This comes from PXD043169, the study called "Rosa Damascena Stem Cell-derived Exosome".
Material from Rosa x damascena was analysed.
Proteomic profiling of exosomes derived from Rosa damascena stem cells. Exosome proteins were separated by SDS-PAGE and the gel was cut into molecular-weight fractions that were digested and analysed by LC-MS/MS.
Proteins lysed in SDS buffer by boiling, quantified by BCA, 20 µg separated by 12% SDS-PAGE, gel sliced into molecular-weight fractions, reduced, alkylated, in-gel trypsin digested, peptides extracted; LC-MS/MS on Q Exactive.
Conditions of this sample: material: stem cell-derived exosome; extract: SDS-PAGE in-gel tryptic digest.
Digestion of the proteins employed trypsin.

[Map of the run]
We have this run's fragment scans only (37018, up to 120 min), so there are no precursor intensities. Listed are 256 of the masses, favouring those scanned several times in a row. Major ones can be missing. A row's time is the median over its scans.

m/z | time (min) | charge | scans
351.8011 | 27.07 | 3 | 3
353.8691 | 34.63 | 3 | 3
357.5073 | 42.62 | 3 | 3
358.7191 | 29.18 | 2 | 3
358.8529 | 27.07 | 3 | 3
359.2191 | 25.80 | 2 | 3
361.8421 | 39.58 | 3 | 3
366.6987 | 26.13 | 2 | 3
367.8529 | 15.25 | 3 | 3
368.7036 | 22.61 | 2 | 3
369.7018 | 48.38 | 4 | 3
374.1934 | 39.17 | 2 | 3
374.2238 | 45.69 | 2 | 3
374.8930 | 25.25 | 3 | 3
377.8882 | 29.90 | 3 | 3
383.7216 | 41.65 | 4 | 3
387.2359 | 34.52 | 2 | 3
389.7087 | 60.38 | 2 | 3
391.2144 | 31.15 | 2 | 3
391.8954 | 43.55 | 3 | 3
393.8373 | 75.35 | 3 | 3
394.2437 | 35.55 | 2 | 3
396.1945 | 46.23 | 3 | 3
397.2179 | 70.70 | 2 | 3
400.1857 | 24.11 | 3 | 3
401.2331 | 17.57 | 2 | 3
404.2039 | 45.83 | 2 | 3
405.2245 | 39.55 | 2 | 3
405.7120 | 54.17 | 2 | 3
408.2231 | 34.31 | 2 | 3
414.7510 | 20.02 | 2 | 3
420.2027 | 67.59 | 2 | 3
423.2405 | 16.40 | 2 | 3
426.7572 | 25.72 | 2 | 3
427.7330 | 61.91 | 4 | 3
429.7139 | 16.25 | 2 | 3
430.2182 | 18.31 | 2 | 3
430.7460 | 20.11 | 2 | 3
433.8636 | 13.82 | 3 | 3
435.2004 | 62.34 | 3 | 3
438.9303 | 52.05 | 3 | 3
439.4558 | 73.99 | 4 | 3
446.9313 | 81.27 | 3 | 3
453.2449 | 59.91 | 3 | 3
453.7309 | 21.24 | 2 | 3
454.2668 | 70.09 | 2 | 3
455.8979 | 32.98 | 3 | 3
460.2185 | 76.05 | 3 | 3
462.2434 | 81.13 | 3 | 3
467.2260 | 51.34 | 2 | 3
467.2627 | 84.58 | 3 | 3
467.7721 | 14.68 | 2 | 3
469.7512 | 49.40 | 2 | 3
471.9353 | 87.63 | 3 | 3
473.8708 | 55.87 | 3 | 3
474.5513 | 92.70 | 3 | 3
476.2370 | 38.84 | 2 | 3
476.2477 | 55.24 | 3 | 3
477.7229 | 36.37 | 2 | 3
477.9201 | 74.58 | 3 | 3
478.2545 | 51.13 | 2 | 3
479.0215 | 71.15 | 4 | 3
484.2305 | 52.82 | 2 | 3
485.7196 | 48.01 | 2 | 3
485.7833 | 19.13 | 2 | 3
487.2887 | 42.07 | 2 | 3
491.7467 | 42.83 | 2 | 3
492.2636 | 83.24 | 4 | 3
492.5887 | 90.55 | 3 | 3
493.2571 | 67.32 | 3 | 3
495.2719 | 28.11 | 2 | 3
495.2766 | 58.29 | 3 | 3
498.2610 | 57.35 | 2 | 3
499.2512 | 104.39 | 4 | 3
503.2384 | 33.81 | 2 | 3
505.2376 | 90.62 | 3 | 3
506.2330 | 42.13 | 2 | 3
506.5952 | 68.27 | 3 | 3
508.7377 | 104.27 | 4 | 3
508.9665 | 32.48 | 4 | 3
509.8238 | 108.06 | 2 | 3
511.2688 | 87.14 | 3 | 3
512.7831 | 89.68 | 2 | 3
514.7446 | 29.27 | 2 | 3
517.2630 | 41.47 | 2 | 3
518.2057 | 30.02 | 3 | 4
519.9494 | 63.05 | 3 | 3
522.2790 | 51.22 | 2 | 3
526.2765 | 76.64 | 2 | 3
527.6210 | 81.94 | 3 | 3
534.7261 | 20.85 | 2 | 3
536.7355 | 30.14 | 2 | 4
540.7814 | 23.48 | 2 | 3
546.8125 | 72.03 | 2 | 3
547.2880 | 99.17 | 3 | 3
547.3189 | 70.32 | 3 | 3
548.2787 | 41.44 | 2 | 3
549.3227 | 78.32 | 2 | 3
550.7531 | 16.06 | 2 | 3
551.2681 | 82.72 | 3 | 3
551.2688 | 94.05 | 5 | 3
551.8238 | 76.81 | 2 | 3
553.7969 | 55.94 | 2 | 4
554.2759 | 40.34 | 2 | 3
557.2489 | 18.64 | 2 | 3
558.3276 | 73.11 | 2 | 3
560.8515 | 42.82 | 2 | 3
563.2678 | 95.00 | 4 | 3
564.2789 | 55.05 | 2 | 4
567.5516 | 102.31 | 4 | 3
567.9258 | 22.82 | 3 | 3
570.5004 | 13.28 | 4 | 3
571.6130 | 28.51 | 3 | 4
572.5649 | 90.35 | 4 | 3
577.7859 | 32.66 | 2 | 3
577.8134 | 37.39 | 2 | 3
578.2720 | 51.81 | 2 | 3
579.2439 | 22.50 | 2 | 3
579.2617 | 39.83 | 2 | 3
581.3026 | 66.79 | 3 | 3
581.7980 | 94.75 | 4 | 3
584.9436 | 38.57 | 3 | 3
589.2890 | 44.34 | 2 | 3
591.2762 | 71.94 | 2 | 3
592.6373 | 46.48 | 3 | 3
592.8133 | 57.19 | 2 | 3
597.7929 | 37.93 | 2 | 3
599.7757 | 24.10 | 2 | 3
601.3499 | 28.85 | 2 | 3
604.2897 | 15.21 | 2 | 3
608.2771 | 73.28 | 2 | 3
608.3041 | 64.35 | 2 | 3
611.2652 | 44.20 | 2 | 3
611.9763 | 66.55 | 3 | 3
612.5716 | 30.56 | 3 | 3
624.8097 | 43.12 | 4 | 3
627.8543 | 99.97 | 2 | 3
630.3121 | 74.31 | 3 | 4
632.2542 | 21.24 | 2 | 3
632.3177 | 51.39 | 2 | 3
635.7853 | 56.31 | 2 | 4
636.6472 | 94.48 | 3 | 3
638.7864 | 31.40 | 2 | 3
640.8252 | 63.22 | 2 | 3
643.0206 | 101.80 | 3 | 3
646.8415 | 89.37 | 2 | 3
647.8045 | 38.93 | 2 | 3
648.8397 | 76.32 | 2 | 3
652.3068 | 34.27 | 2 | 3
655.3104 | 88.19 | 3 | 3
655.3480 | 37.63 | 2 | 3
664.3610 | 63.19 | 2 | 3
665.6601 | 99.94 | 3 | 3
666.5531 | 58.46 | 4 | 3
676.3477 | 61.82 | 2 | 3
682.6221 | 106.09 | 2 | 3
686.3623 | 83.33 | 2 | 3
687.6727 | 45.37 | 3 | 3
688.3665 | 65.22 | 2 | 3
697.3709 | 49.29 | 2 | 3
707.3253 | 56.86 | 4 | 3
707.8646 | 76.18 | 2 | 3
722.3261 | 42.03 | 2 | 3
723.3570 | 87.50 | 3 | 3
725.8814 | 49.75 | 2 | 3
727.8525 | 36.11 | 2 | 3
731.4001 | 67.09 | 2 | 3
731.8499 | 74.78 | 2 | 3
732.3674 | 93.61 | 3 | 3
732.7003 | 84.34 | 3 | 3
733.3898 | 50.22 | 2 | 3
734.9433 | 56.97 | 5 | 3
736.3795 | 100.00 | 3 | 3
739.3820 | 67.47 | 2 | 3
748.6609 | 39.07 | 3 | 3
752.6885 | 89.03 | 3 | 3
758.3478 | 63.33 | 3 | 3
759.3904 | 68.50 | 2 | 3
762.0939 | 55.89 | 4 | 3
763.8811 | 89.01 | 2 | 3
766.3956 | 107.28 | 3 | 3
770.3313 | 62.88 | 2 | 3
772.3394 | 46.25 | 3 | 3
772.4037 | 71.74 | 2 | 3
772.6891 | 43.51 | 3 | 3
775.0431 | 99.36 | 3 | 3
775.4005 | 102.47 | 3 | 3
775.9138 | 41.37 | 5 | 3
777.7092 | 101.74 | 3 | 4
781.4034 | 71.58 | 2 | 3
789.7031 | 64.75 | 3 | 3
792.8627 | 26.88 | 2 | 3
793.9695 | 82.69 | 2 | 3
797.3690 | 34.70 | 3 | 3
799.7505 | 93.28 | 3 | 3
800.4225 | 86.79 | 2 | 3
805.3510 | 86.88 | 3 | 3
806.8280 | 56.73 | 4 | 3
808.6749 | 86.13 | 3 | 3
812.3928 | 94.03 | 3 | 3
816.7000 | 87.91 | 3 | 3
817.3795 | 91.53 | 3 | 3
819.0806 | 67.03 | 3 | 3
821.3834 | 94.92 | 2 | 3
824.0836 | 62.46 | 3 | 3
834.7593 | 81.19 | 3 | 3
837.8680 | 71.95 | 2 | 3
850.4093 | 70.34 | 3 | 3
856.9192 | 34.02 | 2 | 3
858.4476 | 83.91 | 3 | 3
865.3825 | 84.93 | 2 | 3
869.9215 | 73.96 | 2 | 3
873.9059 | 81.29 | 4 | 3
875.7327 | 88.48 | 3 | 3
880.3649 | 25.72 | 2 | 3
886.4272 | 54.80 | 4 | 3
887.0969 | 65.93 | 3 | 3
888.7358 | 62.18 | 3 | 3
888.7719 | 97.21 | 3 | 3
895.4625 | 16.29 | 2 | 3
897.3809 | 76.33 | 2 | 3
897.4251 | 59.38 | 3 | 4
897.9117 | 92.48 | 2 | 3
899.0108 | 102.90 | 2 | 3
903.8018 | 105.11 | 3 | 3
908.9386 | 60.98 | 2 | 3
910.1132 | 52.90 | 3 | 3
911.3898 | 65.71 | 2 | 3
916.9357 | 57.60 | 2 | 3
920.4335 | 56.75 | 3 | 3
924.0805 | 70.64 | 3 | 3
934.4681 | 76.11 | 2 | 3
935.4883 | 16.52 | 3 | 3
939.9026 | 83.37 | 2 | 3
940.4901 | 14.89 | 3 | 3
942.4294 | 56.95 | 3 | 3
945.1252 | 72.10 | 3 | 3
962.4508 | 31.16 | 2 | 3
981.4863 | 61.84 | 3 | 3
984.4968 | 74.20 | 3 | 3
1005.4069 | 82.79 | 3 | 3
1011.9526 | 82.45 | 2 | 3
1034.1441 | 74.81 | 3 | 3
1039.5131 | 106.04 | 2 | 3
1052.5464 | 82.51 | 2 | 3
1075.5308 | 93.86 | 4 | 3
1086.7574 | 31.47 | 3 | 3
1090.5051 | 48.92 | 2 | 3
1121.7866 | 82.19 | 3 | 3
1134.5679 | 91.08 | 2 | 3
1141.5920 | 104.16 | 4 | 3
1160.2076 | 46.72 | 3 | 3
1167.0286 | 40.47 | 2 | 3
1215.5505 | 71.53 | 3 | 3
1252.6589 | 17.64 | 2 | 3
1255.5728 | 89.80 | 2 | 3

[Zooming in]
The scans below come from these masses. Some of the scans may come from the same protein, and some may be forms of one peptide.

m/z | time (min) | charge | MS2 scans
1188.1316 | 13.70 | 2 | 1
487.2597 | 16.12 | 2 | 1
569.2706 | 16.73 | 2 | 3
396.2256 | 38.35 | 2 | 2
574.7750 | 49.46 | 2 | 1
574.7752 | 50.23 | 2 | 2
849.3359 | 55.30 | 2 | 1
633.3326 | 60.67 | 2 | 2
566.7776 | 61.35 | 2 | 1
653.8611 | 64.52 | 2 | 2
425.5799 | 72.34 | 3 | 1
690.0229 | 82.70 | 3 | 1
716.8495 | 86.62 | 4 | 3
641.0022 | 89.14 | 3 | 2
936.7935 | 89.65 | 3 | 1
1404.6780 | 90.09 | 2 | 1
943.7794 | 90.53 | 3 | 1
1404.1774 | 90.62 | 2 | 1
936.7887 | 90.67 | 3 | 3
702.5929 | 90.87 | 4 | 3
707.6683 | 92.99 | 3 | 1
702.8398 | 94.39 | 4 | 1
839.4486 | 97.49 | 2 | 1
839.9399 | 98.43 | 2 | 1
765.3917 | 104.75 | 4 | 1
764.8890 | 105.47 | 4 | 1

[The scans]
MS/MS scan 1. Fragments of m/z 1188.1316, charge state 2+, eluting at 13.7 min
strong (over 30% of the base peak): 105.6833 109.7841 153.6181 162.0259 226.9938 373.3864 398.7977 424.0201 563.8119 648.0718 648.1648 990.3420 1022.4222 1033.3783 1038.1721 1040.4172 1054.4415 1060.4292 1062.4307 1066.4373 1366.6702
Top candidate: no peptide assigned

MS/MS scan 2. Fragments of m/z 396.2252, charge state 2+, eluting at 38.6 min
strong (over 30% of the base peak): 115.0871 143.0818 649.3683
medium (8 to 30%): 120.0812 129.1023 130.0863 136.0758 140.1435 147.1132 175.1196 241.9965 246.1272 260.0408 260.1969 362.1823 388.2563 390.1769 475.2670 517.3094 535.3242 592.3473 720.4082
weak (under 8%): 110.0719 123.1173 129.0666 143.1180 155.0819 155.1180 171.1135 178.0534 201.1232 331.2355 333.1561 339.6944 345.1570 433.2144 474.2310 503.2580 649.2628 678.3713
Top candidate: AAGGFGAIK
Match confidence: 99%
Could also be: none in contention
From: Putative laccase (RchiOBHm_Chr6g0279531, A0A2P6PT18, Rosa chinensis)
Labelled peaks: 115.09 is a2+, 649.37 is y7+, 143.08 is b2+, 147.11 is y1+, 720.41 is y8+, 129.10 is y1-H2O+, 120.08 is imm(F), 260.20 is y2+, 592.35 is y6+, 388.26 is y4+, 130.09 is y1-NH3+, 535.32 is y5+, 129.07 is int. AG, 333.16 is int. AGGF, 331.24 is y3+

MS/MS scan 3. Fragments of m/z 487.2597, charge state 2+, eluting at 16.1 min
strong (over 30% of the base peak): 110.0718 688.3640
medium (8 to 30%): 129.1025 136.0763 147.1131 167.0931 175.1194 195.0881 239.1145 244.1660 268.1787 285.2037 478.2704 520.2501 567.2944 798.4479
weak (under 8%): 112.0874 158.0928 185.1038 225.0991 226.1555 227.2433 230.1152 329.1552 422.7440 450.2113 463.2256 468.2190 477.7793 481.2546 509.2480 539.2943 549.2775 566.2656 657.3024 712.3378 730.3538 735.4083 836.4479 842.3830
Top candidate: HTTQVYPK
Match confidence: 99%
Could also be: none in contention
From: Putative laccase (RchiOBHm_Chr6g0279531, A0A2P6PT18, Rosa chinensis)
Labelled peaks: 110.07 is imm(H), 244.17 is y2+, 129.10 is y1-H2O+, 239.11 is b2+, 136.08 is imm(Y), 567.29 is b5+, 147.11 is y1+, 226.16 is y2-H2O+, 712.34 is b6-H2O+, 836.45 is y7+, 468.22 is b4+, 450.21 is b4-H2O+, 230.12 is int. TQ, 549.28 is b5-H2O+, 735.41 is y6+, 730.35 is b6+, 539.29 is a5+

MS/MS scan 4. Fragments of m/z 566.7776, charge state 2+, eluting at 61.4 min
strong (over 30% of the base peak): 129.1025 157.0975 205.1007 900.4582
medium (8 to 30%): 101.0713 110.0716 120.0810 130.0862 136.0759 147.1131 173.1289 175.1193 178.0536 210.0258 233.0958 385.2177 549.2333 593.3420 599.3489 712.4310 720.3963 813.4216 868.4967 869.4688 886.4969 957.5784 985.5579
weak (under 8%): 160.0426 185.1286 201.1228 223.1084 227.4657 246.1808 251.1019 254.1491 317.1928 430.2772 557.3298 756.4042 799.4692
Top candidate: TMSGYYLAAR
Match confidence: 99%
Could also be: none in contention
From: alpha-mannosidase (RchiOBHm_Chr2g0176481, A0A2P6S6P6, Rosa chinensis)
Labelled peaks: 900.46 is y8+, 205.10 is a2+, 136.08 is imm(Y), 593.34 is y5+, 813.42 is y7+, 233.10 is b2+, 175.12 is y1+, 756.40 is y6+, 430.28 is y4+, 317.19 is y3+
Another precursor seems to contribute: RIDITLSSVK [z=2] - 147.11 is y1+, 246.18 is y2+, 385.22 is b3+, 599.35 is b5+, 712.43 is b6+, 799.47 is b7+, 886.50 is b8+

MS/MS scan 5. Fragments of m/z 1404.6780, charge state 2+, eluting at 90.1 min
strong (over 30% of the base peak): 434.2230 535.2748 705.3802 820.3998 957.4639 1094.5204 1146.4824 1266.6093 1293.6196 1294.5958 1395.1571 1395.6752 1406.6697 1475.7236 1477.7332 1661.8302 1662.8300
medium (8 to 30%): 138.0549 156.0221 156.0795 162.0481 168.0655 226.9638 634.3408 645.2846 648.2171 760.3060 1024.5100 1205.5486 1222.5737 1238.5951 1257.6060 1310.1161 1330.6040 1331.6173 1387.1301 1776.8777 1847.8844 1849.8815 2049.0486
Top candidate: STSGPNTDSLADALAIAQHHDAVTGTEK with an M+1 precursor
Match confidence: 99%
Could also be: none in contention
From: alpha-mannosidase (RchiOBHm_Chr2g0176481, A0A2P6S6P6, Rosa chinensis)
Labelled peaks: 1293.62 is y12+, 1395.68 is precursor-NH3++, 705.38 is y7+, 1477.73 is y14+, 957.46 is y9+, 535.27 is y5+, 1094.52 is y10+, 1395.16 is precursor-H2O++, 434.22 is y4+, 1662.83 is y16+ M+1, 1661.83 is y16+, 1146.48 is b12+, 1266.61 is b26++, 820.40 is y8+, 1331.62 is b14+ M+1, 1024.51 is y20++, 760.31 is b8+, 1310.12 is y26++, 1222.57 is y11+, 634.34 is y6+, 1776.88 is y17+, 1257.61 is b26-H2O++, 1330.60 is b14+, 1205.55 is y11-NH3+, 645.28 is b7+

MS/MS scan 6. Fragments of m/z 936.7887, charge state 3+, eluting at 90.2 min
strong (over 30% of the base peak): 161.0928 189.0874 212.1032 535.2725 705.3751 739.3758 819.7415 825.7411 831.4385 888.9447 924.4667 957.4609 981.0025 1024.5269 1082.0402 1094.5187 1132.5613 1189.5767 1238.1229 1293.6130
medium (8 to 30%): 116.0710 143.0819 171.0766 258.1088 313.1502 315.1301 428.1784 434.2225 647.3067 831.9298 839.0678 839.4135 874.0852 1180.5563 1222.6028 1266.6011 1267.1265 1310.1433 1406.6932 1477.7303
Top candidate: STSGPNTDSLADALAIAQHHDAVTGTEK with an M+1 precursor
Match confidence: 99%
Could also be: none in contention
From: alpha-mannosidase (RchiOBHm_Chr2g0176481, A0A2P6S6P6, Rosa chinensis)
Labelled peaks: 1024.53 is y20++, 924.47 is y18++, 1082.04 is y21++, 1132.56 is y22++, 1293.61 is y12+, 535.27 is y5+, 957.46 is y9+, 1094.52 is y10+, 212.10 is int. PN, 831.44 is y16++, 189.09 is b2+, 888.94 is y17++, 981.00 is y19++, 1189.58 is y23++, 705.38 is y7+, 161.09 is a2+, 739.38 is y14++, 1238.12 is y24++, 428.18 is int. PNTD, 258.11 is b3-H2O+, 171.08 is b2-H2O+, 1477.73 is y14+, 1222.60 is y11+, 1406.69 is y13+, 1310.14 is y26++, 315.13 is b4-H2O+, 647.31 is y12++, 313.15 is int. PNT, 434.22 is y4+, 1266.60 is b26++, 1180.56 is y23-H2O++

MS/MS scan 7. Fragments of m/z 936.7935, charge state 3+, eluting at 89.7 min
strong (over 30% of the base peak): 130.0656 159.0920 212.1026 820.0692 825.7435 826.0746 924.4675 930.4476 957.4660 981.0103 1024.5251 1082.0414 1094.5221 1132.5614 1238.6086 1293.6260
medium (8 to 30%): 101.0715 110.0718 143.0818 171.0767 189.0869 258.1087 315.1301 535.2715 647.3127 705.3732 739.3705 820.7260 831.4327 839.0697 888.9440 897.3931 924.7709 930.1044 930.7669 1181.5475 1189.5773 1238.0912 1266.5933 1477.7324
Top candidate: STSGPNTDSLADALAIAQHHDAVTGTEK with an M+1 precursor
Match confidence: 98%
Could also be: none in contention
From: alpha-mannosidase (RchiOBHm_Chr2g0176481, A0A2P6S6P6, Rosa chinensis)
Labelled peaks: 924.47 is y18++, 1082.04 is y21++, 1024.53 is y20++, 1132.56 is y22++, 981.01 is y19++, 1293.63 is y12+, 930.45 is precursor-H2O+++, 957.47 is y9+, 130.07 is y2-NH3++, 1094.52 is y10+, 212.10 is int. PN, 1189.58 is y23++, 888.94 is y17++, 930.77 is precursor-NH3+++, 705.37 is y7+, 189.09 is b2+, 110.07 is imm(H), 831.43 is y16++, 1238.09 is y24++, 171.08 is b2-H2O+, 315.13 is b4-H2O+, 535.27 is y5+, 101.07 is imm(Q), 1266.59 is b26++, 258.11 is b3-H2O+, 647.31 is y12++, 1477.73 is y14+, 739.37 is y14++

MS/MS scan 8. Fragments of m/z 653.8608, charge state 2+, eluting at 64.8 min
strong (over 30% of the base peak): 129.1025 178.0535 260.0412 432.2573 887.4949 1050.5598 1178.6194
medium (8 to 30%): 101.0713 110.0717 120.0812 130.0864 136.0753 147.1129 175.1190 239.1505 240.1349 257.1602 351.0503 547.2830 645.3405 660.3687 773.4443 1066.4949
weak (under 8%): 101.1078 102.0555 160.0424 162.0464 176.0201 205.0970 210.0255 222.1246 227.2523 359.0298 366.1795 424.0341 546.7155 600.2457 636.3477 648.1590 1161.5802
Top candidate: KQYNLIDAVSR
Match confidence: 99%
Could also be: none in contention
From: Putative laccase (RchiOBHm_Chr6g0279531, A0A2P6PT18, Rosa chinensis)
Labelled peaks: 1050.56 is y9+, 887.49 is y8+, 1178.62 is y10+, 432.26 is y4+, 660.37 is y6+, 175.12 is y1+, 136.08 is imm(Y), 240.13 is b2-NH3+, 239.15 is b2-H2O+, 773.44 is y7+, 547.28 is y5+, 645.34 is precursor-NH3++, 257.16 is b2+, 101.07 is imm(Q), 1161.58 is y10-NH3+, 101.11 is a1+

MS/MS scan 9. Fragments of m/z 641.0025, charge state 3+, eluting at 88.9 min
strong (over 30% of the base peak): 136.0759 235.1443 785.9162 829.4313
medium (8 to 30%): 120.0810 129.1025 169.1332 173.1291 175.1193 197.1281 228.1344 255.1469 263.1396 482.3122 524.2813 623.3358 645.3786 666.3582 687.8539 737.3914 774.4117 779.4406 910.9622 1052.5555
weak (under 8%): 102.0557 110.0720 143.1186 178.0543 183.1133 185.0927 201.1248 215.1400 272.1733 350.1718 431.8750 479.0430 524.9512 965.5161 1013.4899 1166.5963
Top candidate: VYSPVESIRDEYPIPR with an M+1 precursor
Match confidence: 99%
Could also be: none in contention
From: Putative laccase (RchiOBHm_Chr6g0279531, A0A2P6PT18, Rosa chinensis)
Labelled peaks: 829.43 is y14++, 136.08 is imm(Y), 235.14 is a2+, 785.92 is y13++, 687.85 is y11++, 910.96 is y15++, 263.14 is b2+, 737.39 is y12++, 623.34 is y10++, 175.12 is y1+, 173.13 is int. SI-CO, 645.38 is y5+, 774.41 is y6+, 169.13 is int. PV-CO, 197.13 is int. PV, 255.15 is y2-NH3+, 482.31 is y4+, 524.28 is y13+++, 185.09 is int. SP, 272.17 is y2+, 201.12 is int. SI, 102.06 is imm(E), 183.11 is int. SI-H2O, 350.17 is b3+

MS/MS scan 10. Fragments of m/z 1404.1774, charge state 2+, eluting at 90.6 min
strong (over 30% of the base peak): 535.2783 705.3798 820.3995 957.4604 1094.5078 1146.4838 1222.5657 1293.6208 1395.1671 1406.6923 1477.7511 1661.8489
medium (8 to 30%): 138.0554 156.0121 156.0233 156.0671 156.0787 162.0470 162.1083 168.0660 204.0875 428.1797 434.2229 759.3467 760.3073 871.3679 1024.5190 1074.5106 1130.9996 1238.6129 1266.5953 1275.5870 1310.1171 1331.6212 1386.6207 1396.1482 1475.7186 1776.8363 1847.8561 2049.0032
Top candidate: STSGPNTDSLADALAIAQHHDAVTGTEK
Match confidence: 99%
Could also be: none in contention
From: alpha-mannosidase (RchiOBHm_Chr2g0176481, A0A2P6S6P6, Rosa chinensis)
Labelled peaks: 1293.62 is y12+, 1395.17 is precursor-H2O++, 1477.75 is y14+, 1661.85 is y16+, 705.38 is y7+, 957.46 is y9+, 1094.51 is y10+, 1222.57 is y11+, 1406.69 is y13+, 820.40 is y8+, 1146.48 is b12+, 1266.60 is b26++, 1024.52 is y20++, 434.22 is y4+, 760.31 is b8+, 1275.59 is y12-H2O+, 1310.12 is y26++

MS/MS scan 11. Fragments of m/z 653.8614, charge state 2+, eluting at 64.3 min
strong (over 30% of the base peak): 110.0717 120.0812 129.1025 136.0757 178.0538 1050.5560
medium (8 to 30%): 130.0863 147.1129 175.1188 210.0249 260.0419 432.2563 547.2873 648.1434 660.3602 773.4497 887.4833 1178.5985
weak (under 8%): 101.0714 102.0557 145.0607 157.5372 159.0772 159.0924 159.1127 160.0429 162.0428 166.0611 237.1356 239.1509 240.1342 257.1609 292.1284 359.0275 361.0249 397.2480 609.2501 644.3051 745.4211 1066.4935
The same precursor as scan 8. Shared peaks include scan 8's y1+, y4+, y5+, y6+, y7+, y8+, y9+ and y10+.
Top candidate: KQYNLIDAVSR
Match confidence: 99%
Could also be: none in contention
From: Putative laccase (RchiOBHm_Chr6g0279531, A0A2P6PT18, Rosa chinensis)
Labelled peaks: 1050.56 is y9+, 136.08 is imm(Y), 175.12 is y1+, 887.48 is y8+, 1178.60 is y10+, 432.26 is y4+, 660.36 is y6+, 547.29 is y5+, 773.45 is y7+, 101.07 is imm(Q), 257.16 is b2+, 240.13 is b2-NH3+, 239.15 is b2-H2O+

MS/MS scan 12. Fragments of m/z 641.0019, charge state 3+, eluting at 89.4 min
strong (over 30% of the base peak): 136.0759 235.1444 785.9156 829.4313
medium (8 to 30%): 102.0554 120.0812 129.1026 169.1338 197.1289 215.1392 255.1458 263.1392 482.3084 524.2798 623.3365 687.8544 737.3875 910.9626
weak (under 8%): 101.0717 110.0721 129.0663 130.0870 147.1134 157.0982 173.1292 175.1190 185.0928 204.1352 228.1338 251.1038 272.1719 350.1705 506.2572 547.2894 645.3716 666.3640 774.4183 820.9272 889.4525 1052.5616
Top candidate: VYSPVESIRDEYPIPR with an M+1 precursor
Match confidence: 99%
Could also be: none in contention
From: Putative laccase (RchiOBHm_Chr6g0279531, A0A2P6PT18, Rosa chinensis)
Labelled peaks: 829.43 is y14++, 136.08 is imm(Y), 235.14 is a2+, 785.92 is y13++, 687.85 is y11++, 910.96 is y15++, 263.14 is b2+, 737.39 is y12++, 197.13 is int. PV, 623.34 is y10++, 102.06 is imm(E), 255.15 is y2-NH3+, 524.28 is y13+++, 482.31 is y4+, 169.13 is int. PV-CO, 175.12 is y1+, 774.42 is y6+, 645.37 is y5+, 350.17 is b3+, 272.17 is y2+, 185.09 is int. SP, 251.10 is int. YS, 157.10 is int. SP-CO

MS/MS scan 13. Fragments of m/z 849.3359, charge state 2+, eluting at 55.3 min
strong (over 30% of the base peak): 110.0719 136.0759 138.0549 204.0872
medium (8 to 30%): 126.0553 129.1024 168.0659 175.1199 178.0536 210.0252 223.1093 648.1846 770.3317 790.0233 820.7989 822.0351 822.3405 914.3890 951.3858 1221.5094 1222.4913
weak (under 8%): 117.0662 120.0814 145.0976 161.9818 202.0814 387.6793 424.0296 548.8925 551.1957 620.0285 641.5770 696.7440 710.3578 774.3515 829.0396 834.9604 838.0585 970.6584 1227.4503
Top candidate: none found

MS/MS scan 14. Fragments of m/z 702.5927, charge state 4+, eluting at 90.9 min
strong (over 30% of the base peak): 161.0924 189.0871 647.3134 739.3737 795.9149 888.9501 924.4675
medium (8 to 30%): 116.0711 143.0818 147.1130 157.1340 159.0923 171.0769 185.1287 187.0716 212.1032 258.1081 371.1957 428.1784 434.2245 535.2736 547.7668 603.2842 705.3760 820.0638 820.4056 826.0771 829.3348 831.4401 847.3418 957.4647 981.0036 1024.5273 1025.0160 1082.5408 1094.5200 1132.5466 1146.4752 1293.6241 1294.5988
The same neutral mass as scan 10, at another charge and at about the same time. Recurring here: scan 10's y4+, y7+, y8+, y9+, y10+, y12+ and y20++.
Top candidate: STSGPNTDSLADALAIAQHHDAVTGTEK
Match confidence: 99%
Could also be: none in contention
From: alpha-mannosidase (RchiOBHm_Chr2g0176481, A0A2P6S6P6, Rosa chinensis)
Labelled peaks: 739.37 is y14++, 647.31 is y12++, 795.91 is y15++, 924.47 is y18++, 161.09 is a2+, 888.95 is y17++, 189.09 is b2+, 957.46 is y9+, 258.11 is b3-H2O+, 820.41 is y8+, 171.08 is b2-H2O+, 1094.52 is y10+, 547.77 is y10++, 831.44 is y16++, 212.10 is int. PN, 535.27 is y5+, 185.13 is int. LA, 705.38 is y7+, 1024.53 is y20++, 1293.62 is y12+, 603.28 is y11-NH3++, 187.07 is int. AD, 157.13 is int. LA-CO, 847.34 is b9+, 981.00 is y19++, 371.20 is int. LADA, 829.33 is b9-H2O+, 434.22 is y4+, 428.18 is int. PNTD, 147.11 is y1+

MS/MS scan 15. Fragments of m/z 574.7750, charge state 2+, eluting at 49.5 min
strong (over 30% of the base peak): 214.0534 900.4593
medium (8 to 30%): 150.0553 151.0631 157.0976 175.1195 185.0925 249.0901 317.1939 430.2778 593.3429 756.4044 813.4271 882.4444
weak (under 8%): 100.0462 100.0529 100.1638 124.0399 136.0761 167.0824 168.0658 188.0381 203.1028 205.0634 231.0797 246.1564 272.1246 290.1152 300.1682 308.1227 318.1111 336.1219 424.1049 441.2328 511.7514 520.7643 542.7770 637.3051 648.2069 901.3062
Compared with scan 4, this peptide measures about 15.99 Da heavier. The peaks in common include scan 4's y1+, y3+, y4+, y5+, y6+, y7+ and y8+. Moved by the same mass: that scan's b2+ to 249.09.
Top candidate: TM(ox)SGYYLAAR
Match confidence: 99%
Could also be: none in contention
From: alpha-mannosidase (RchiOBHm_Chr2g0176481, A0A2P6S6P6, Rosa chinensis)
Labelled peaks: 900.46 is y8+, 813.43 is y7+, 593.34 is y5+, 249.09 is b2+, 430.28 is y4+, 756.40 is y6+, 185.09 is b2-CH4SO+, 317.19 is y3+, 175.12 is y1+, 882.44 is y8-H2O+, 136.08 is imm(Y), 542.78 is precursor-CH4SO++, 246.16 is y2+, 336.12 is b3+, 308.12 is int. SGY, 272.12 is b3-CH4SO+, 231.08 is b2-H2O+, 300.17 is y3-NH3+, 318.11 is b3-H2O+, 290.12 is int. SGY-H2O

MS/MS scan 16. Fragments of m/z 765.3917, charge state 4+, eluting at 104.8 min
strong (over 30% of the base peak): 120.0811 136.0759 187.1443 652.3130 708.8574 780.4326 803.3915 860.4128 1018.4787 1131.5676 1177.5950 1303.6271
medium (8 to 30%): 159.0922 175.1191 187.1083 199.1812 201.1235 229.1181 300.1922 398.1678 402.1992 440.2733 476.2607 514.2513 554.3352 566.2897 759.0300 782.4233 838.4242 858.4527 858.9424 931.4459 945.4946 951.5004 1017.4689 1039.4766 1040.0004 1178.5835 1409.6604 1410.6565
Top candidate: IPVPFPEPANDYSVLIGDWYNIDHKR with an M+3 precursor
Match confidence: 85%
Could also be: none in contention
From: Putative laccase (RchiOBHm_Chr6g0279531, A0A2P6PT18, Rosa chinensis)
Labelled peaks: 136.08 is imm(Y), 780.43 is b7+, 1177.60 is b11+, 1303.63 is y10+, 120.08 is imm(F), 1131.57 is y8+, 652.31 is y10++, 708.86 is y11++, 440.27 is y3+, 175.12 is y1+, 398.17 is int. PAND, 945.49 is y7+, 858.45 is y14++, 782.42 is y6+, 554.34 is b5+, 229.12 is int. ID, 159.09 is imm(W), 201.12 is int. ID-CO, 566.29 is y8++, 300.19 is int. SVL, 187.11 is int. SV, 1410.66 is b13-NH3+, 1409.66 is b13-H2O+

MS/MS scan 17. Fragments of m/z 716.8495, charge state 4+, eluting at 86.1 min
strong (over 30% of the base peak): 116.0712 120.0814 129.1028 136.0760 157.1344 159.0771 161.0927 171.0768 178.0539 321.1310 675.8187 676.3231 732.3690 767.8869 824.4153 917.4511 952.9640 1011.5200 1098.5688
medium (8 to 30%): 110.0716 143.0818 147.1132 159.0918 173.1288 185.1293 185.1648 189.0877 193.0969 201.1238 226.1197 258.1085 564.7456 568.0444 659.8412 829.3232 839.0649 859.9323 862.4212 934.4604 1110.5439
Top candidate: STSGPNTDSLADALAIAQH(cam)HDAVTGTEK
Match confidence: 10%
Could also be: STSGPNTDSLADALAIAQHH(cam)DAVTGTEK, 10%; STSGPNTDSLADALAIAQHHD(cam)AVTGTEK, 10%; STSGPNTDSLADALAIAQHHDAVTGTE(cam)K, 10%
Too few site-determining ions to place the modification firmly.
From: alpha-mannosidase (RchiOBHm_Chr2g0176481, A0A2P6S6P6, Rosa chinensis), if the peptide is right
Labelled peaks under the best match: 767.89 is y14++, 732.37 is y13++, 824.42 is y15++, 917.45 is y17++, 952.96 is y18++, 676.32 is y12++ M+1, 157.13 is int. LA-CO, 159.08 is int. TG, 161.09 is a2+, 129.10 is y1-H2O+, 675.82 is y12++, 171.08 is b2-H2O+, 173.13 is int. SL-CO, 147.11 is y1+, 189.09 is b2+, 201.12 is int. SL, 859.93 is y16++, 1110.54 is y21++, 185.13 is int. LA, 829.32 is b9-H2O+, 258.11 is b3-H2O+, 110.07 is imm(H)

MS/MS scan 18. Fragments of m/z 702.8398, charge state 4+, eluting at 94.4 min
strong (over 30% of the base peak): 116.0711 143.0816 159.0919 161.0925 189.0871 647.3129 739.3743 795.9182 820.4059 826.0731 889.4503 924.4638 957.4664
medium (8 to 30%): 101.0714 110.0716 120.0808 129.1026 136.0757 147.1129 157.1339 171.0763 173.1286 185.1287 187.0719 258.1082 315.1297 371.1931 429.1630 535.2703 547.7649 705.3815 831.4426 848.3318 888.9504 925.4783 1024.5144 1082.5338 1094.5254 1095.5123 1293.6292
Relative to scan 14, this peptide measures about 0.99 Da heavier. Shared peaks include scan 14's y12+, y12++, y14++, y15++, y16++, y17++, y18++ and y20++. Moved by the same mass: scan 14's b9+ to 848.33.
Top candidate: STSGPN(deam)TDSLADALAIAQHHDAVTGTEK
Match confidence: 80%
Could also be: none in contention
From: alpha-mannosidase (RchiOBHm_Chr2g0176481, A0A2P6S6P6, Rosa chinensis), if the peptide is right
Labelled peaks: 739.37 is y14++, 647.31 is y12++, 889.45 is y17++ M+1, 826.07 is y24+++, 189.09 is b2+, 957.47 is y9+, 795.92 is y15++, 924.46 is y18++, 820.41 is y8+, 161.09 is a2+, 171.08 is b2-H2O+, 258.11 is b3-H2O+, 888.95 is y17++, 831.44 is y16++, 535.27 is y5+, 1094.53 is y10+, 147.11 is y1+, 129.10 is y1-H2O+, 547.76 is y10++, 110.07 is imm(H), 157.13 is int. LA-CO, 315.13 is b4-H2O+, 1293.63 is y12+, 705.38 is y7+, 185.13 is int. LA, 187.07 is int. AD, 848.33 is b9+, 101.07 is imm(Q), 429.16 is int. PN(deam)TD, 371.19 is int. LADA, 1024.51 is y20++

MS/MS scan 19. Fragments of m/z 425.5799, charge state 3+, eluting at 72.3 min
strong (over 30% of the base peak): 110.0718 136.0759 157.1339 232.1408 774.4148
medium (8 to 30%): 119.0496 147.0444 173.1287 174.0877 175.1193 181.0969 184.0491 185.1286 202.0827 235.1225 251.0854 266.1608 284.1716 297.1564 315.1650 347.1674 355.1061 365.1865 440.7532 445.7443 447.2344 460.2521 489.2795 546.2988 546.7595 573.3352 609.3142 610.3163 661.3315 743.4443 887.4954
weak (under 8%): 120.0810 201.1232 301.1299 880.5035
Top candidate: LPSPHGLLIN(deam)GR
Match confidence: 99%
Could also be: none in contention
From: Putative laccase (RchiOBHm_Chr6g0279531, A0A2P6PT18, Rosa chinensis)
Labelled peaks: 110.07 is imm(H), 232.14 is y2+, 440.75 is y8++, 743.44 is y7+, 347.17 is y3+, 460.25 is y4+, 489.28 is y9++, 174.09 is y3++, 573.34 is y5+, 175.12 is y1+, 880.50 is y8+

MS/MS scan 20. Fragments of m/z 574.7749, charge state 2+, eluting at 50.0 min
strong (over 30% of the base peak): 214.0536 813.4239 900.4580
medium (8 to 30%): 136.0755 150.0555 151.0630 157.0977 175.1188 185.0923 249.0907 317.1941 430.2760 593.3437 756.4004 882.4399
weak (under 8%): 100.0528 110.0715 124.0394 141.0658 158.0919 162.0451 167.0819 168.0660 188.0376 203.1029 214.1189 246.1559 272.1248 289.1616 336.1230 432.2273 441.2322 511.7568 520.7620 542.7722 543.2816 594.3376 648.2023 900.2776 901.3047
The same precursor as scan 15. Shared peaks include scan 15's y1+, y2+, y3+, y4+, y5+, y6+, y7+ and y8+.
Top candidate: TM(ox)SGYYLAAR
Match confidence: 99%
Could also be: none in contention
From: alpha-mannosidase (RchiOBHm_Chr2g0176481, A0A2P6S6P6, Rosa chinensis)
Labelled peaks: 900.46 is y8+, 813.42 is y7+, 593.34 is y5+, 249.09 is b2+, 430.28 is y4+, 175.12 is y1+, 317.19 is y3+, 756.40 is y6+, 185.09 is b2-CH4SO+, 136.08 is imm(Y), 882.44 is y8-H2O+, 542.77 is precursor-CH4SO++, 272.12 is b3-CH4SO+, 246.16 is y2+, 336.12 is b3+, 158.09 is y1-NH3+

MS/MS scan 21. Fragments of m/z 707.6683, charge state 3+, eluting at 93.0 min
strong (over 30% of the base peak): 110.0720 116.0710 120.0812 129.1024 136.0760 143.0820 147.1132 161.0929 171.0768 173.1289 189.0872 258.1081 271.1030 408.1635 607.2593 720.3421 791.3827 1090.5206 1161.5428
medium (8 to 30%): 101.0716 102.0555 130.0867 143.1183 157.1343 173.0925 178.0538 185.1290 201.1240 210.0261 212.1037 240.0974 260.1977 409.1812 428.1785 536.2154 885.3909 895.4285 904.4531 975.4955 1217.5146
Compared with scan 10, the neutral mass is about 686.36 Da lighter. Moved by the same mass: scan 10's y9+ to 271.10 (y2+ here), y11+ to 536.22 (y4+ here), y12+ to 607.26 (y5+ here), y13+ to 720.34 (y6+ here), y14+ to 791.38 (y7+ here).
Top candidate: STSGPNTDSLADALAIAQHHD
Match confidence: 99%
Could also be: none in contention
From: alpha-mannosidase (RchiOBHm_Chr2g0176481, A0A2P6S6P6, Rosa chinensis)
Labelled peaks: 791.38 is y7+, 607.26 is y5+, 720.34 is y6+, 189.09 is b2+, 161.09 is a2+, 271.10 is y2+, 408.16 is y3+, 1090.52 is y10+, 110.07 is imm(H), 258.11 is b3-H2O+, 171.08 is b2-H2O+, 173.13 is int. SL-CO, 1161.54 is y11+, 201.12 is int. SL, 212.10 is int. PN, 185.13 is int. LA, 904.45 is y8+, 1217.51 is b13+, 975.50 is y9+, 536.22 is y4+, 101.07 is imm(Q), 428.18 is int. PNTD, 157.13 is int. LA-CO

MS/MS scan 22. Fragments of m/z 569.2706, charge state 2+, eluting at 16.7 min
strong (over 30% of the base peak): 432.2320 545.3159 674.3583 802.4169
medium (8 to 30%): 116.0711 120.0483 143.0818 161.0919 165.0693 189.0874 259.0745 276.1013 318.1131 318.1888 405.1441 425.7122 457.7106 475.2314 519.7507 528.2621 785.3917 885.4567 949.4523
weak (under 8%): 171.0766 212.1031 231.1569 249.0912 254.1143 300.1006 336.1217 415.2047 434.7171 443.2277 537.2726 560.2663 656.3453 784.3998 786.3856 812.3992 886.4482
Top candidate: no reliable match

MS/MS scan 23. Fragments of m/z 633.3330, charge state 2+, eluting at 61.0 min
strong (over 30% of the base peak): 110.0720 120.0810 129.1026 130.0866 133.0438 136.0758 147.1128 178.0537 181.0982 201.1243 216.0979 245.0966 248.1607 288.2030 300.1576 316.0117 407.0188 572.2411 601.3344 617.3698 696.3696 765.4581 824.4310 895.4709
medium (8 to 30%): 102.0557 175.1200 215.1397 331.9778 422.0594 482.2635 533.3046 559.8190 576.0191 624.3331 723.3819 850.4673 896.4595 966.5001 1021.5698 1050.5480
Top candidate: M(ox)PGAQAIVAYTK
Match confidence: 98%
Could also be: none in contention
From: Putative DOMON domain-containing protein (RchiOBHm_Chr6g0283381, A0A2P6PTZ7, Rosa chinensis)
Labelled peaks: 136.08 is imm(Y), 129.10 is y1-H2O+, 147.11 is y1+, 248.16 is y2+, 765.46 is y7+, 601.33 is precursor-CH4SO++, 245.10 is b2+, 572.24 is b6+, 181.10 is b2-CH4SO+, 130.09 is y1-NH3+, 1021.57 is y10+, 482.26 is y4+, 624.33 is precursor-H2O++, 559.82 is y11++

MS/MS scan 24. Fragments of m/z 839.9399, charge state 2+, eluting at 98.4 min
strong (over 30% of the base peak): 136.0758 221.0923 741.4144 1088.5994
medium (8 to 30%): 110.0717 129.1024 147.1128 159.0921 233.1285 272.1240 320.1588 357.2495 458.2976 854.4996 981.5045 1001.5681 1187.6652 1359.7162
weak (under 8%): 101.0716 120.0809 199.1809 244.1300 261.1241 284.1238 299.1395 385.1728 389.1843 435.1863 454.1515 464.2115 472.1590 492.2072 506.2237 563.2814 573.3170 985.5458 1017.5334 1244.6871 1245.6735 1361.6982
Top candidate: YGVN(deam)GVSFIPADTPLK
Match confidence: 99%
Could also be: none in contention
From: Putative laccase (RchiOBHm_Chr6g0279531, A0A2P6PT18, Rosa chinensis)
Labelled peaks: 741.41 is y7+, 1088.60 is y10+, 221.09 is b2+, 136.08 is imm(Y), 357.25 is y3+, 1359.72 is y13+, 458.30 is y4+, 854.50 is y8+, 1001.57 is y9+, 129.10 is y1-H2O+, 1187.67 is y11+, 147.11 is y1+, 320.16 is b3+, 272.12 is int. GVN(deam), 1244.69 is y12+, 492.21 is b5+, 464.21 is a5+, 435.19 is b4+, 120.08 is imm(F), 284.12 is int. PAD, 385.17 is int. PADT, 244.13 is int. GVS

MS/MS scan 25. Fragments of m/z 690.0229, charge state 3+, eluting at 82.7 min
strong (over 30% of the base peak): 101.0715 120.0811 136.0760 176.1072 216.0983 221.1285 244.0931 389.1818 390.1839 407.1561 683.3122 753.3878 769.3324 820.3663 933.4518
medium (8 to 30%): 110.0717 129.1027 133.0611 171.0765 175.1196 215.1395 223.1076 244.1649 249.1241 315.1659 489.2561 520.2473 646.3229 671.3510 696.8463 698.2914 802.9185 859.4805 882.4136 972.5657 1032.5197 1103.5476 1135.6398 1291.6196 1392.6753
Top candidate: FTSQVLTSTAVLHYSNSGR
Match confidence: 99%
Could also be: none in contention
From: Putative laccase (RchiOBHm_Chr6g0279531, A0A2P6PT18, Rosa chinensis)
Labelled peaks: 120.08 is imm(F), 820.37 is y7+, 216.10 is int. SQ, 933.45 is y8+, 753.39 is y14++, 221.13 is a2+, 683.31 is y6+, 136.08 is imm(Y), 101.07 is imm(Q), 696.85 is y13++, 249.12 is b2+, 1032.52 is y9+, 646.32 is y12++, 315.17 is int. SQV, 110.07 is imm(H), 215.14 is int. LT, 802.92 is y15++, 520.25 is y5+, 175.12 is y1+, 1291.62 is y12+, 1392.68 is y13+, 1103.55 is y10+

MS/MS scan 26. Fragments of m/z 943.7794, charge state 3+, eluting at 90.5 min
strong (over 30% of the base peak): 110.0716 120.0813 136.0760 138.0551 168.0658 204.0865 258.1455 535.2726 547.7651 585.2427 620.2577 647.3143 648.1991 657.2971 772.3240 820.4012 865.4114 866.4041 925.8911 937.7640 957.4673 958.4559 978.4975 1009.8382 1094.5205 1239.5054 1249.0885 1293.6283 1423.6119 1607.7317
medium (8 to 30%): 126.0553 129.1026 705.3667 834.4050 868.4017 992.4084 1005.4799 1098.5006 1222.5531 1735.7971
Top candidate: STSGPNTDSLADALAIAQHHDAVTGTEK and a sodium ion in place of a proton (+21.982 Da), position not fixed by the fragments
Match confidence: 40%
Could also be: none in contention
From: alpha-mannosidase (RchiOBHm_Chr2g0176481, A0A2P6S6P6, Rosa chinensis), if the peptide is right
Labelled peaks: 957.47 is y9+, 547.77 is y10++, 1094.52 is y10+, 820.40 is y8+, 1239.51 is b13+, 647.31 is y12++, 535.27 is y5+, 110.07 is imm(H), 1293.63 is y12+, 1423.61 is b15+, 1249.09 is y24++, 258.15 is y2-H2O+, 937.76 is precursor-H2O+++, 1607.73 is b17+, 705.37 is y7+, 129.10 is y1-H2O+, 1005.48 is b20++, 1098.50 is b22++, 1735.80 is b18+

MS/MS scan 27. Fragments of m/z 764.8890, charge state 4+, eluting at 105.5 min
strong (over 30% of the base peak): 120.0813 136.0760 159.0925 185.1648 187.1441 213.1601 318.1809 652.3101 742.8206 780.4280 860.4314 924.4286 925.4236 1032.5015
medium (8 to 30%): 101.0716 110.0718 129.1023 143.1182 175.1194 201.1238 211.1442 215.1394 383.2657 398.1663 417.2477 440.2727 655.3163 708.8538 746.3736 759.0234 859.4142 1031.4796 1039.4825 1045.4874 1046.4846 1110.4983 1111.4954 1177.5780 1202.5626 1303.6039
Top candidate: IPVPFPEPANDYSVLIGDWYNIDHKR with an M+1 precursor
Match confidence: 85%
Could also be: IPVPFPEPAN(deam)DYSVLIGDWYNIDHKR, 5%
Either deamidation, or the instrument picked a heavier isotope.
From: Putative laccase (RchiOBHm_Chr6g0279531, A0A2P6PT18, Rosa chinensis)
Labelled peaks under the best match: 120.08 is imm(F), 136.08 is imm(Y), 780.43 is b7+, 652.31 is y10++, 159.09 is imm(W), 708.85 is y11++, 175.12 is y1+, 440.27 is y3+, 1177.58 is b11+, 110.07 is imm(H), 398.17 is int. PAND, 383.27 is int. VLIG, 1303.60 is y10+, 211.14 is b2+

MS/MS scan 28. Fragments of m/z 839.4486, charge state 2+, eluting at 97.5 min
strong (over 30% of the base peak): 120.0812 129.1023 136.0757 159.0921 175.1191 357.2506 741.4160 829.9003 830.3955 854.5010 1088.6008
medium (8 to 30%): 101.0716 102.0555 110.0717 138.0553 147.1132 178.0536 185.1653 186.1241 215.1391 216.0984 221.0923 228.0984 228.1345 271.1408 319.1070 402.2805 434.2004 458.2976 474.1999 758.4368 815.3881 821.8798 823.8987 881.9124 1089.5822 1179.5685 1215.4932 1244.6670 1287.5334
Against scan 24, this peptide measures about 0.98 Da lighter. Recurring here: that scan's b2+, y1+, y3+, y4+, y7+, y8+ and y10+. Shifted by that mass: scan 24's b4+ to 434.20.
Top candidate: YGVNGVSFIPADTPLK
Match confidence: 99%
Could also be: none in contention
From: Putative laccase (RchiOBHm_Chr6g0279531, A0A2P6PT18, Rosa chinensis)
Labelled peaks: 741.42 is y7+, 1088.60 is y10+, 136.08 is imm(Y), 120.08 is imm(F), 129.10 is y1-H2O+, 357.25 is y3+, 854.50 is y8+, 458.30 is y4+, 474.20 is b5-NH3+, 271.14 is int. GVN, 221.09 is b2+, 147.11 is y1+, 434.20 is b4+

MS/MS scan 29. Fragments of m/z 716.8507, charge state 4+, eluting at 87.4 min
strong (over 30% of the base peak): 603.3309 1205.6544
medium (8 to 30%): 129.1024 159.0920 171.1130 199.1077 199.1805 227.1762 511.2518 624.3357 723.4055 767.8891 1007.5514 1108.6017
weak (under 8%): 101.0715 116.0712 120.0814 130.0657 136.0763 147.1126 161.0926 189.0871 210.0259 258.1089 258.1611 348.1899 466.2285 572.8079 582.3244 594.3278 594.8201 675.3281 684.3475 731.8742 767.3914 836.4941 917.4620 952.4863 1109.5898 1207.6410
Top candidate: STSGPNTDSLADALAIAQH(cam)HDAVTGTEK
Match confidence: 10%
Could also be: STSGPNTDSLADALAIAQHH(cam)DAVTGTEK, 10%; STSGPNTDSLADALAIAQHHD(cam)AVTGTEK, 10%; STSGPNTDSLADALAIAQHHDAVTGTE(cam)K, 10%
Too few site-determining ions to place the modification firmly.
From: alpha-mannosidase (RchiOBHm_Chr2g0176481, A0A2P6S6P6, Rosa chinensis), if the peptide is right
Labelled peaks under the best match: 129.10 is y1-H2O+, 767.89 is y14++, 189.09 is b2+, 130.07 is y2-NH3++, 147.11 is y1+, 101.07 is imm(Q), 258.11 is b3-H2O+, 917.46 is y17++, 161.09 is a2+

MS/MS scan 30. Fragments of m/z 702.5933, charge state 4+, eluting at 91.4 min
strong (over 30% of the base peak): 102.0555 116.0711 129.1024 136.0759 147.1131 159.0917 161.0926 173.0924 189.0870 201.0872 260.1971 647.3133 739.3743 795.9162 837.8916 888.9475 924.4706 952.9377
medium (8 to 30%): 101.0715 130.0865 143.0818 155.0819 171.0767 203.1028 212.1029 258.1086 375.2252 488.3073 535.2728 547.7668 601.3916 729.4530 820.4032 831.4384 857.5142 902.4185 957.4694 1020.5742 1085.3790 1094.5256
Same precursor as scan 14. Shared peaks include that scan's y10+, y10++, y12++, y14++, y15++, y16++, y17++ and y18++.
Top candidate: STSGPNTDSLADALAIAQHHDAVTGTEK
Match confidence: 90%
Could also be: none in contention
From: alpha-mannosidase (RchiOBHm_Chr2g0176481, A0A2P6S6P6, Rosa chinensis)
Labelled peaks: 739.37 is y14++, 147.11 is y1+, 795.92 is y15++, 102.06 is imm(E), 924.47 is y18++, 888.95 is y17++, 647.31 is y12++, 189.09 is b2+, 129.10 is y1-H2O+, 161.09 is a2+, 831.44 is y16++, 957.47 is y9+, 171.08 is b2-H2O+, 820.40 is y8+, 155.08 is int. GP, 1094.53 is y10+, 258.11 is b3-H2O+, 101.07 is imm(Q), 130.09 is y1-NH3+, 535.27 is y5+, 212.10 is int. PN, 547.77 is y10++

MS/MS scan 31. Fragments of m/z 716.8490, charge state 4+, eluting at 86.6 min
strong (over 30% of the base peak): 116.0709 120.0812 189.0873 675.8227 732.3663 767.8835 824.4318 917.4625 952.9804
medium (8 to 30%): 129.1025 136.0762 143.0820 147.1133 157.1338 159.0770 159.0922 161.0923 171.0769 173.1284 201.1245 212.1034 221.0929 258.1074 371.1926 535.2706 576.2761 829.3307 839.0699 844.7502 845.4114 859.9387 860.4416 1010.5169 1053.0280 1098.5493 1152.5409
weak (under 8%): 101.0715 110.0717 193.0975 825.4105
Top candidate: STSGPNTDSLADALAIAQHH(cam)DAVTGTEK
Match confidence: 15%
Could also be: STSGPNTDSLADALAIAQH(cam)HDAVTGTEK, 15%; STSGPNTDSLADALAIAQHHD(cam)AVTGTEK, 10%
Too few site-determining ions to place the modification firmly.
From: alpha-mannosidase (RchiOBHm_Chr2g0176481, A0A2P6S6P6, Rosa chinensis), if the peptide is right
Labelled peaks under the best match: 767.88 is y14++, 675.82 is y12++, 732.37 is y13++, 917.46 is y17++, 952.98 is y18++, 189.09 is b2+, 824.43 is y15++, 161.09 is a2+, 258.11 is b3-H2O+, 860.44 is y16++ M+1, 129.10 is y1-H2O+, 171.08 is b2-H2O+, 159.08 is int. TG, 859.94 is y16++, 535.27 is y5+, 147.11 is y1+, 201.12 is int. SL, 212.10 is int. PN, 173.13 is int. SL-CO, 576.28 is y10++, 844.75 is y24+++, 829.33 is b9-H2O+, 371.19 is int. LADA, 1053.03 is y20++, 110.07 is imm(H), 101.07 is imm(Q)

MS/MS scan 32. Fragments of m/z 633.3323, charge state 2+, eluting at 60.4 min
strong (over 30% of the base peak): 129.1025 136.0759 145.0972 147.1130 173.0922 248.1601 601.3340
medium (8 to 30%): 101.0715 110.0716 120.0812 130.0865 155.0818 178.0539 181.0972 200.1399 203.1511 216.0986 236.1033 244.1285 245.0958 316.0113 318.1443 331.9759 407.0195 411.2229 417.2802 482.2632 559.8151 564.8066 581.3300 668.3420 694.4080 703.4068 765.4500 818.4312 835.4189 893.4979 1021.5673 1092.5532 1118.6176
Same precursor as scan 23. The peaks in common include that scan's b2+, y1+, y2+, y4+, y7+, y10+ and y11++.
Top candidate: M(ox)PGAQAIVAYTK
Match confidence: 99%
Could also be: none in contention
From: Putative DOMON domain-containing protein (RchiOBHm_Chr6g0283381, A0A2P6PTZ7, Rosa chinensis)
Labelled peaks: 129.10 is y1-H2O+, 136.08 is imm(Y), 147.11 is y1+, 601.33 is precursor-CH4SO++, 248.16 is y2+, 1021.57 is y10+, 765.45 is y7+, 181.10 is b2-CH4SO+, 581.33 is y5+, 245.10 is b2+, 482.26 is y4+, 559.82 is y11++, 130.09 is y1-NH3+, 101.07 is imm(Q), 893.50 is y8+, 694.41 is y6+, 411.22 is y3+, 1118.62 is y11+

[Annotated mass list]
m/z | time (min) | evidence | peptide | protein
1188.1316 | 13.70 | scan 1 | unknown | -
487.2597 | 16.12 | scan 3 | HTTQVYPK | Putative laccase (A0A2P6PT18)
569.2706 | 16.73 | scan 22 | unknown | -
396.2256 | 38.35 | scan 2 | AAGGFGAIK | Putative laccase (A0A2P6PT18)
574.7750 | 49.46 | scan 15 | TM(ox)SGYYLAAR | alpha-mannosidase (A0A2P6S6P6)
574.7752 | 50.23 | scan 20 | TM(ox)SGYYLAAR | alpha-mannosidase (A0A2P6S6P6)
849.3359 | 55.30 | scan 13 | unknown | -
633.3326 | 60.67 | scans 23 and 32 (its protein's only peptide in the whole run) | M(ox)PGAQAIVAYTK | Putative DOMON domain-containing protein (A0A2P6PTZ7) (rests on one peptide)
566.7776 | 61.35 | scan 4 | TMSGYYLAAR | alpha-mannosidase (A0A2P6S6P6)
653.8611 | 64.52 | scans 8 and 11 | KQYNLIDAVSR | Putative laccase (A0A2P6PT18)
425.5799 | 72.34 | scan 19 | LPSPHGLLIN(deam)GR | Putative laccase (A0A2P6PT18)
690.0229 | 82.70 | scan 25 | FTSQVLTSTAVLHYSNSGR | Putative laccase (A0A2P6PT18)
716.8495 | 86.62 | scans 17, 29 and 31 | STSGPNTDSLADALAIAQHH(cam)DAVTGTEK (only a guess) | alpha-mannosidase (A0A2P6S6P6), if the peptide is right
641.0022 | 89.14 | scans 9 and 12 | VYSPVESIRDEYPIPR with an M+1 precursor | Putative laccase (A0A2P6PT18)
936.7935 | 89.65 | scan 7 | STSGPNTDSLADALAIAQHHDAVTGTEK with an M+1 precursor | alpha-mannosidase (A0A2P6S6P6)
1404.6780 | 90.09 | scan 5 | STSGPNTDSLADALAIAQHHDAVTGTEK with an M+1 precursor | alpha-mannosidase (A0A2P6S6P6)
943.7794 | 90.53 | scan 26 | STSGPNTDSLADALAIAQHHDAVTGTEK with a sodium ion in place of a proton (+21.982 Da) (unlocalised) (only a guess) | alpha-mannosidase (A0A2P6S6P6), if the peptide is right
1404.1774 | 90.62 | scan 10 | STSGPNTDSLADALAIAQHHDAVTGTEK | alpha-mannosidase (A0A2P6S6P6)
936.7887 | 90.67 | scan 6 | STSGPNTDSLADALAIAQHHDAVTGTEK with an M+1 precursor | alpha-mannosidase (A0A2P6S6P6)
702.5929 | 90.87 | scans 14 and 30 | STSGPNTDSLADALAIAQHHDAVTGTEK | alpha-mannosidase (A0A2P6S6P6)
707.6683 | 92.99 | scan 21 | STSGPNTDSLADALAIAQHHD | alpha-mannosidase (A0A2P6S6P6)
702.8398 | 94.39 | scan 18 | STSGPN(deam)TDSLADALAIAQHHDAVTGTEK (uncertain) | alpha-mannosidase (A0A2P6S6P6), if the peptide is right
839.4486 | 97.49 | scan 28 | YGVNGVSFIPADTPLK | Putative laccase (A0A2P6PT18)
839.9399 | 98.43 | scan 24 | YGVN(deam)GVSFIPADTPLK | Putative laccase (A0A2P6PT18)
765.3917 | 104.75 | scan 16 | IPVPFPEPANDYSVLIGDWYNIDHKR with an M+3 precursor | Putative laccase (A0A2P6PT18)
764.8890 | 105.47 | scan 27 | IPVPFPEPANDYSVLIGDWYNIDHKR with an M+1 precursor | Putative laccase (A0A2P6PT18)

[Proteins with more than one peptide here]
- Scans 2, 3, 8, 9, 11, 12, 16, 19, 24, 25, 27 and 28: 8 peptides of Putative laccase (RchiOBHm_Chr6g0279531, A0A2P6PT18, Rosa chinensis). These scans cover residues 134-142, 149-174, 185-196, 280-298, 365-380, 457-475 and 510-525 of its 539 residues.
- Scans 4, 5, 6, 7, 10, 14, 15, 20, 21 and 30: 3 peptides of alpha-mannosidase (RchiOBHm_Chr2g0176481, A0A2P6S6P6, Rosa chinensis). These scans cover residues 373-382 and 391-418 of its 430 residues. Scans 17, 18, 26, 29 and 31 may belong here too.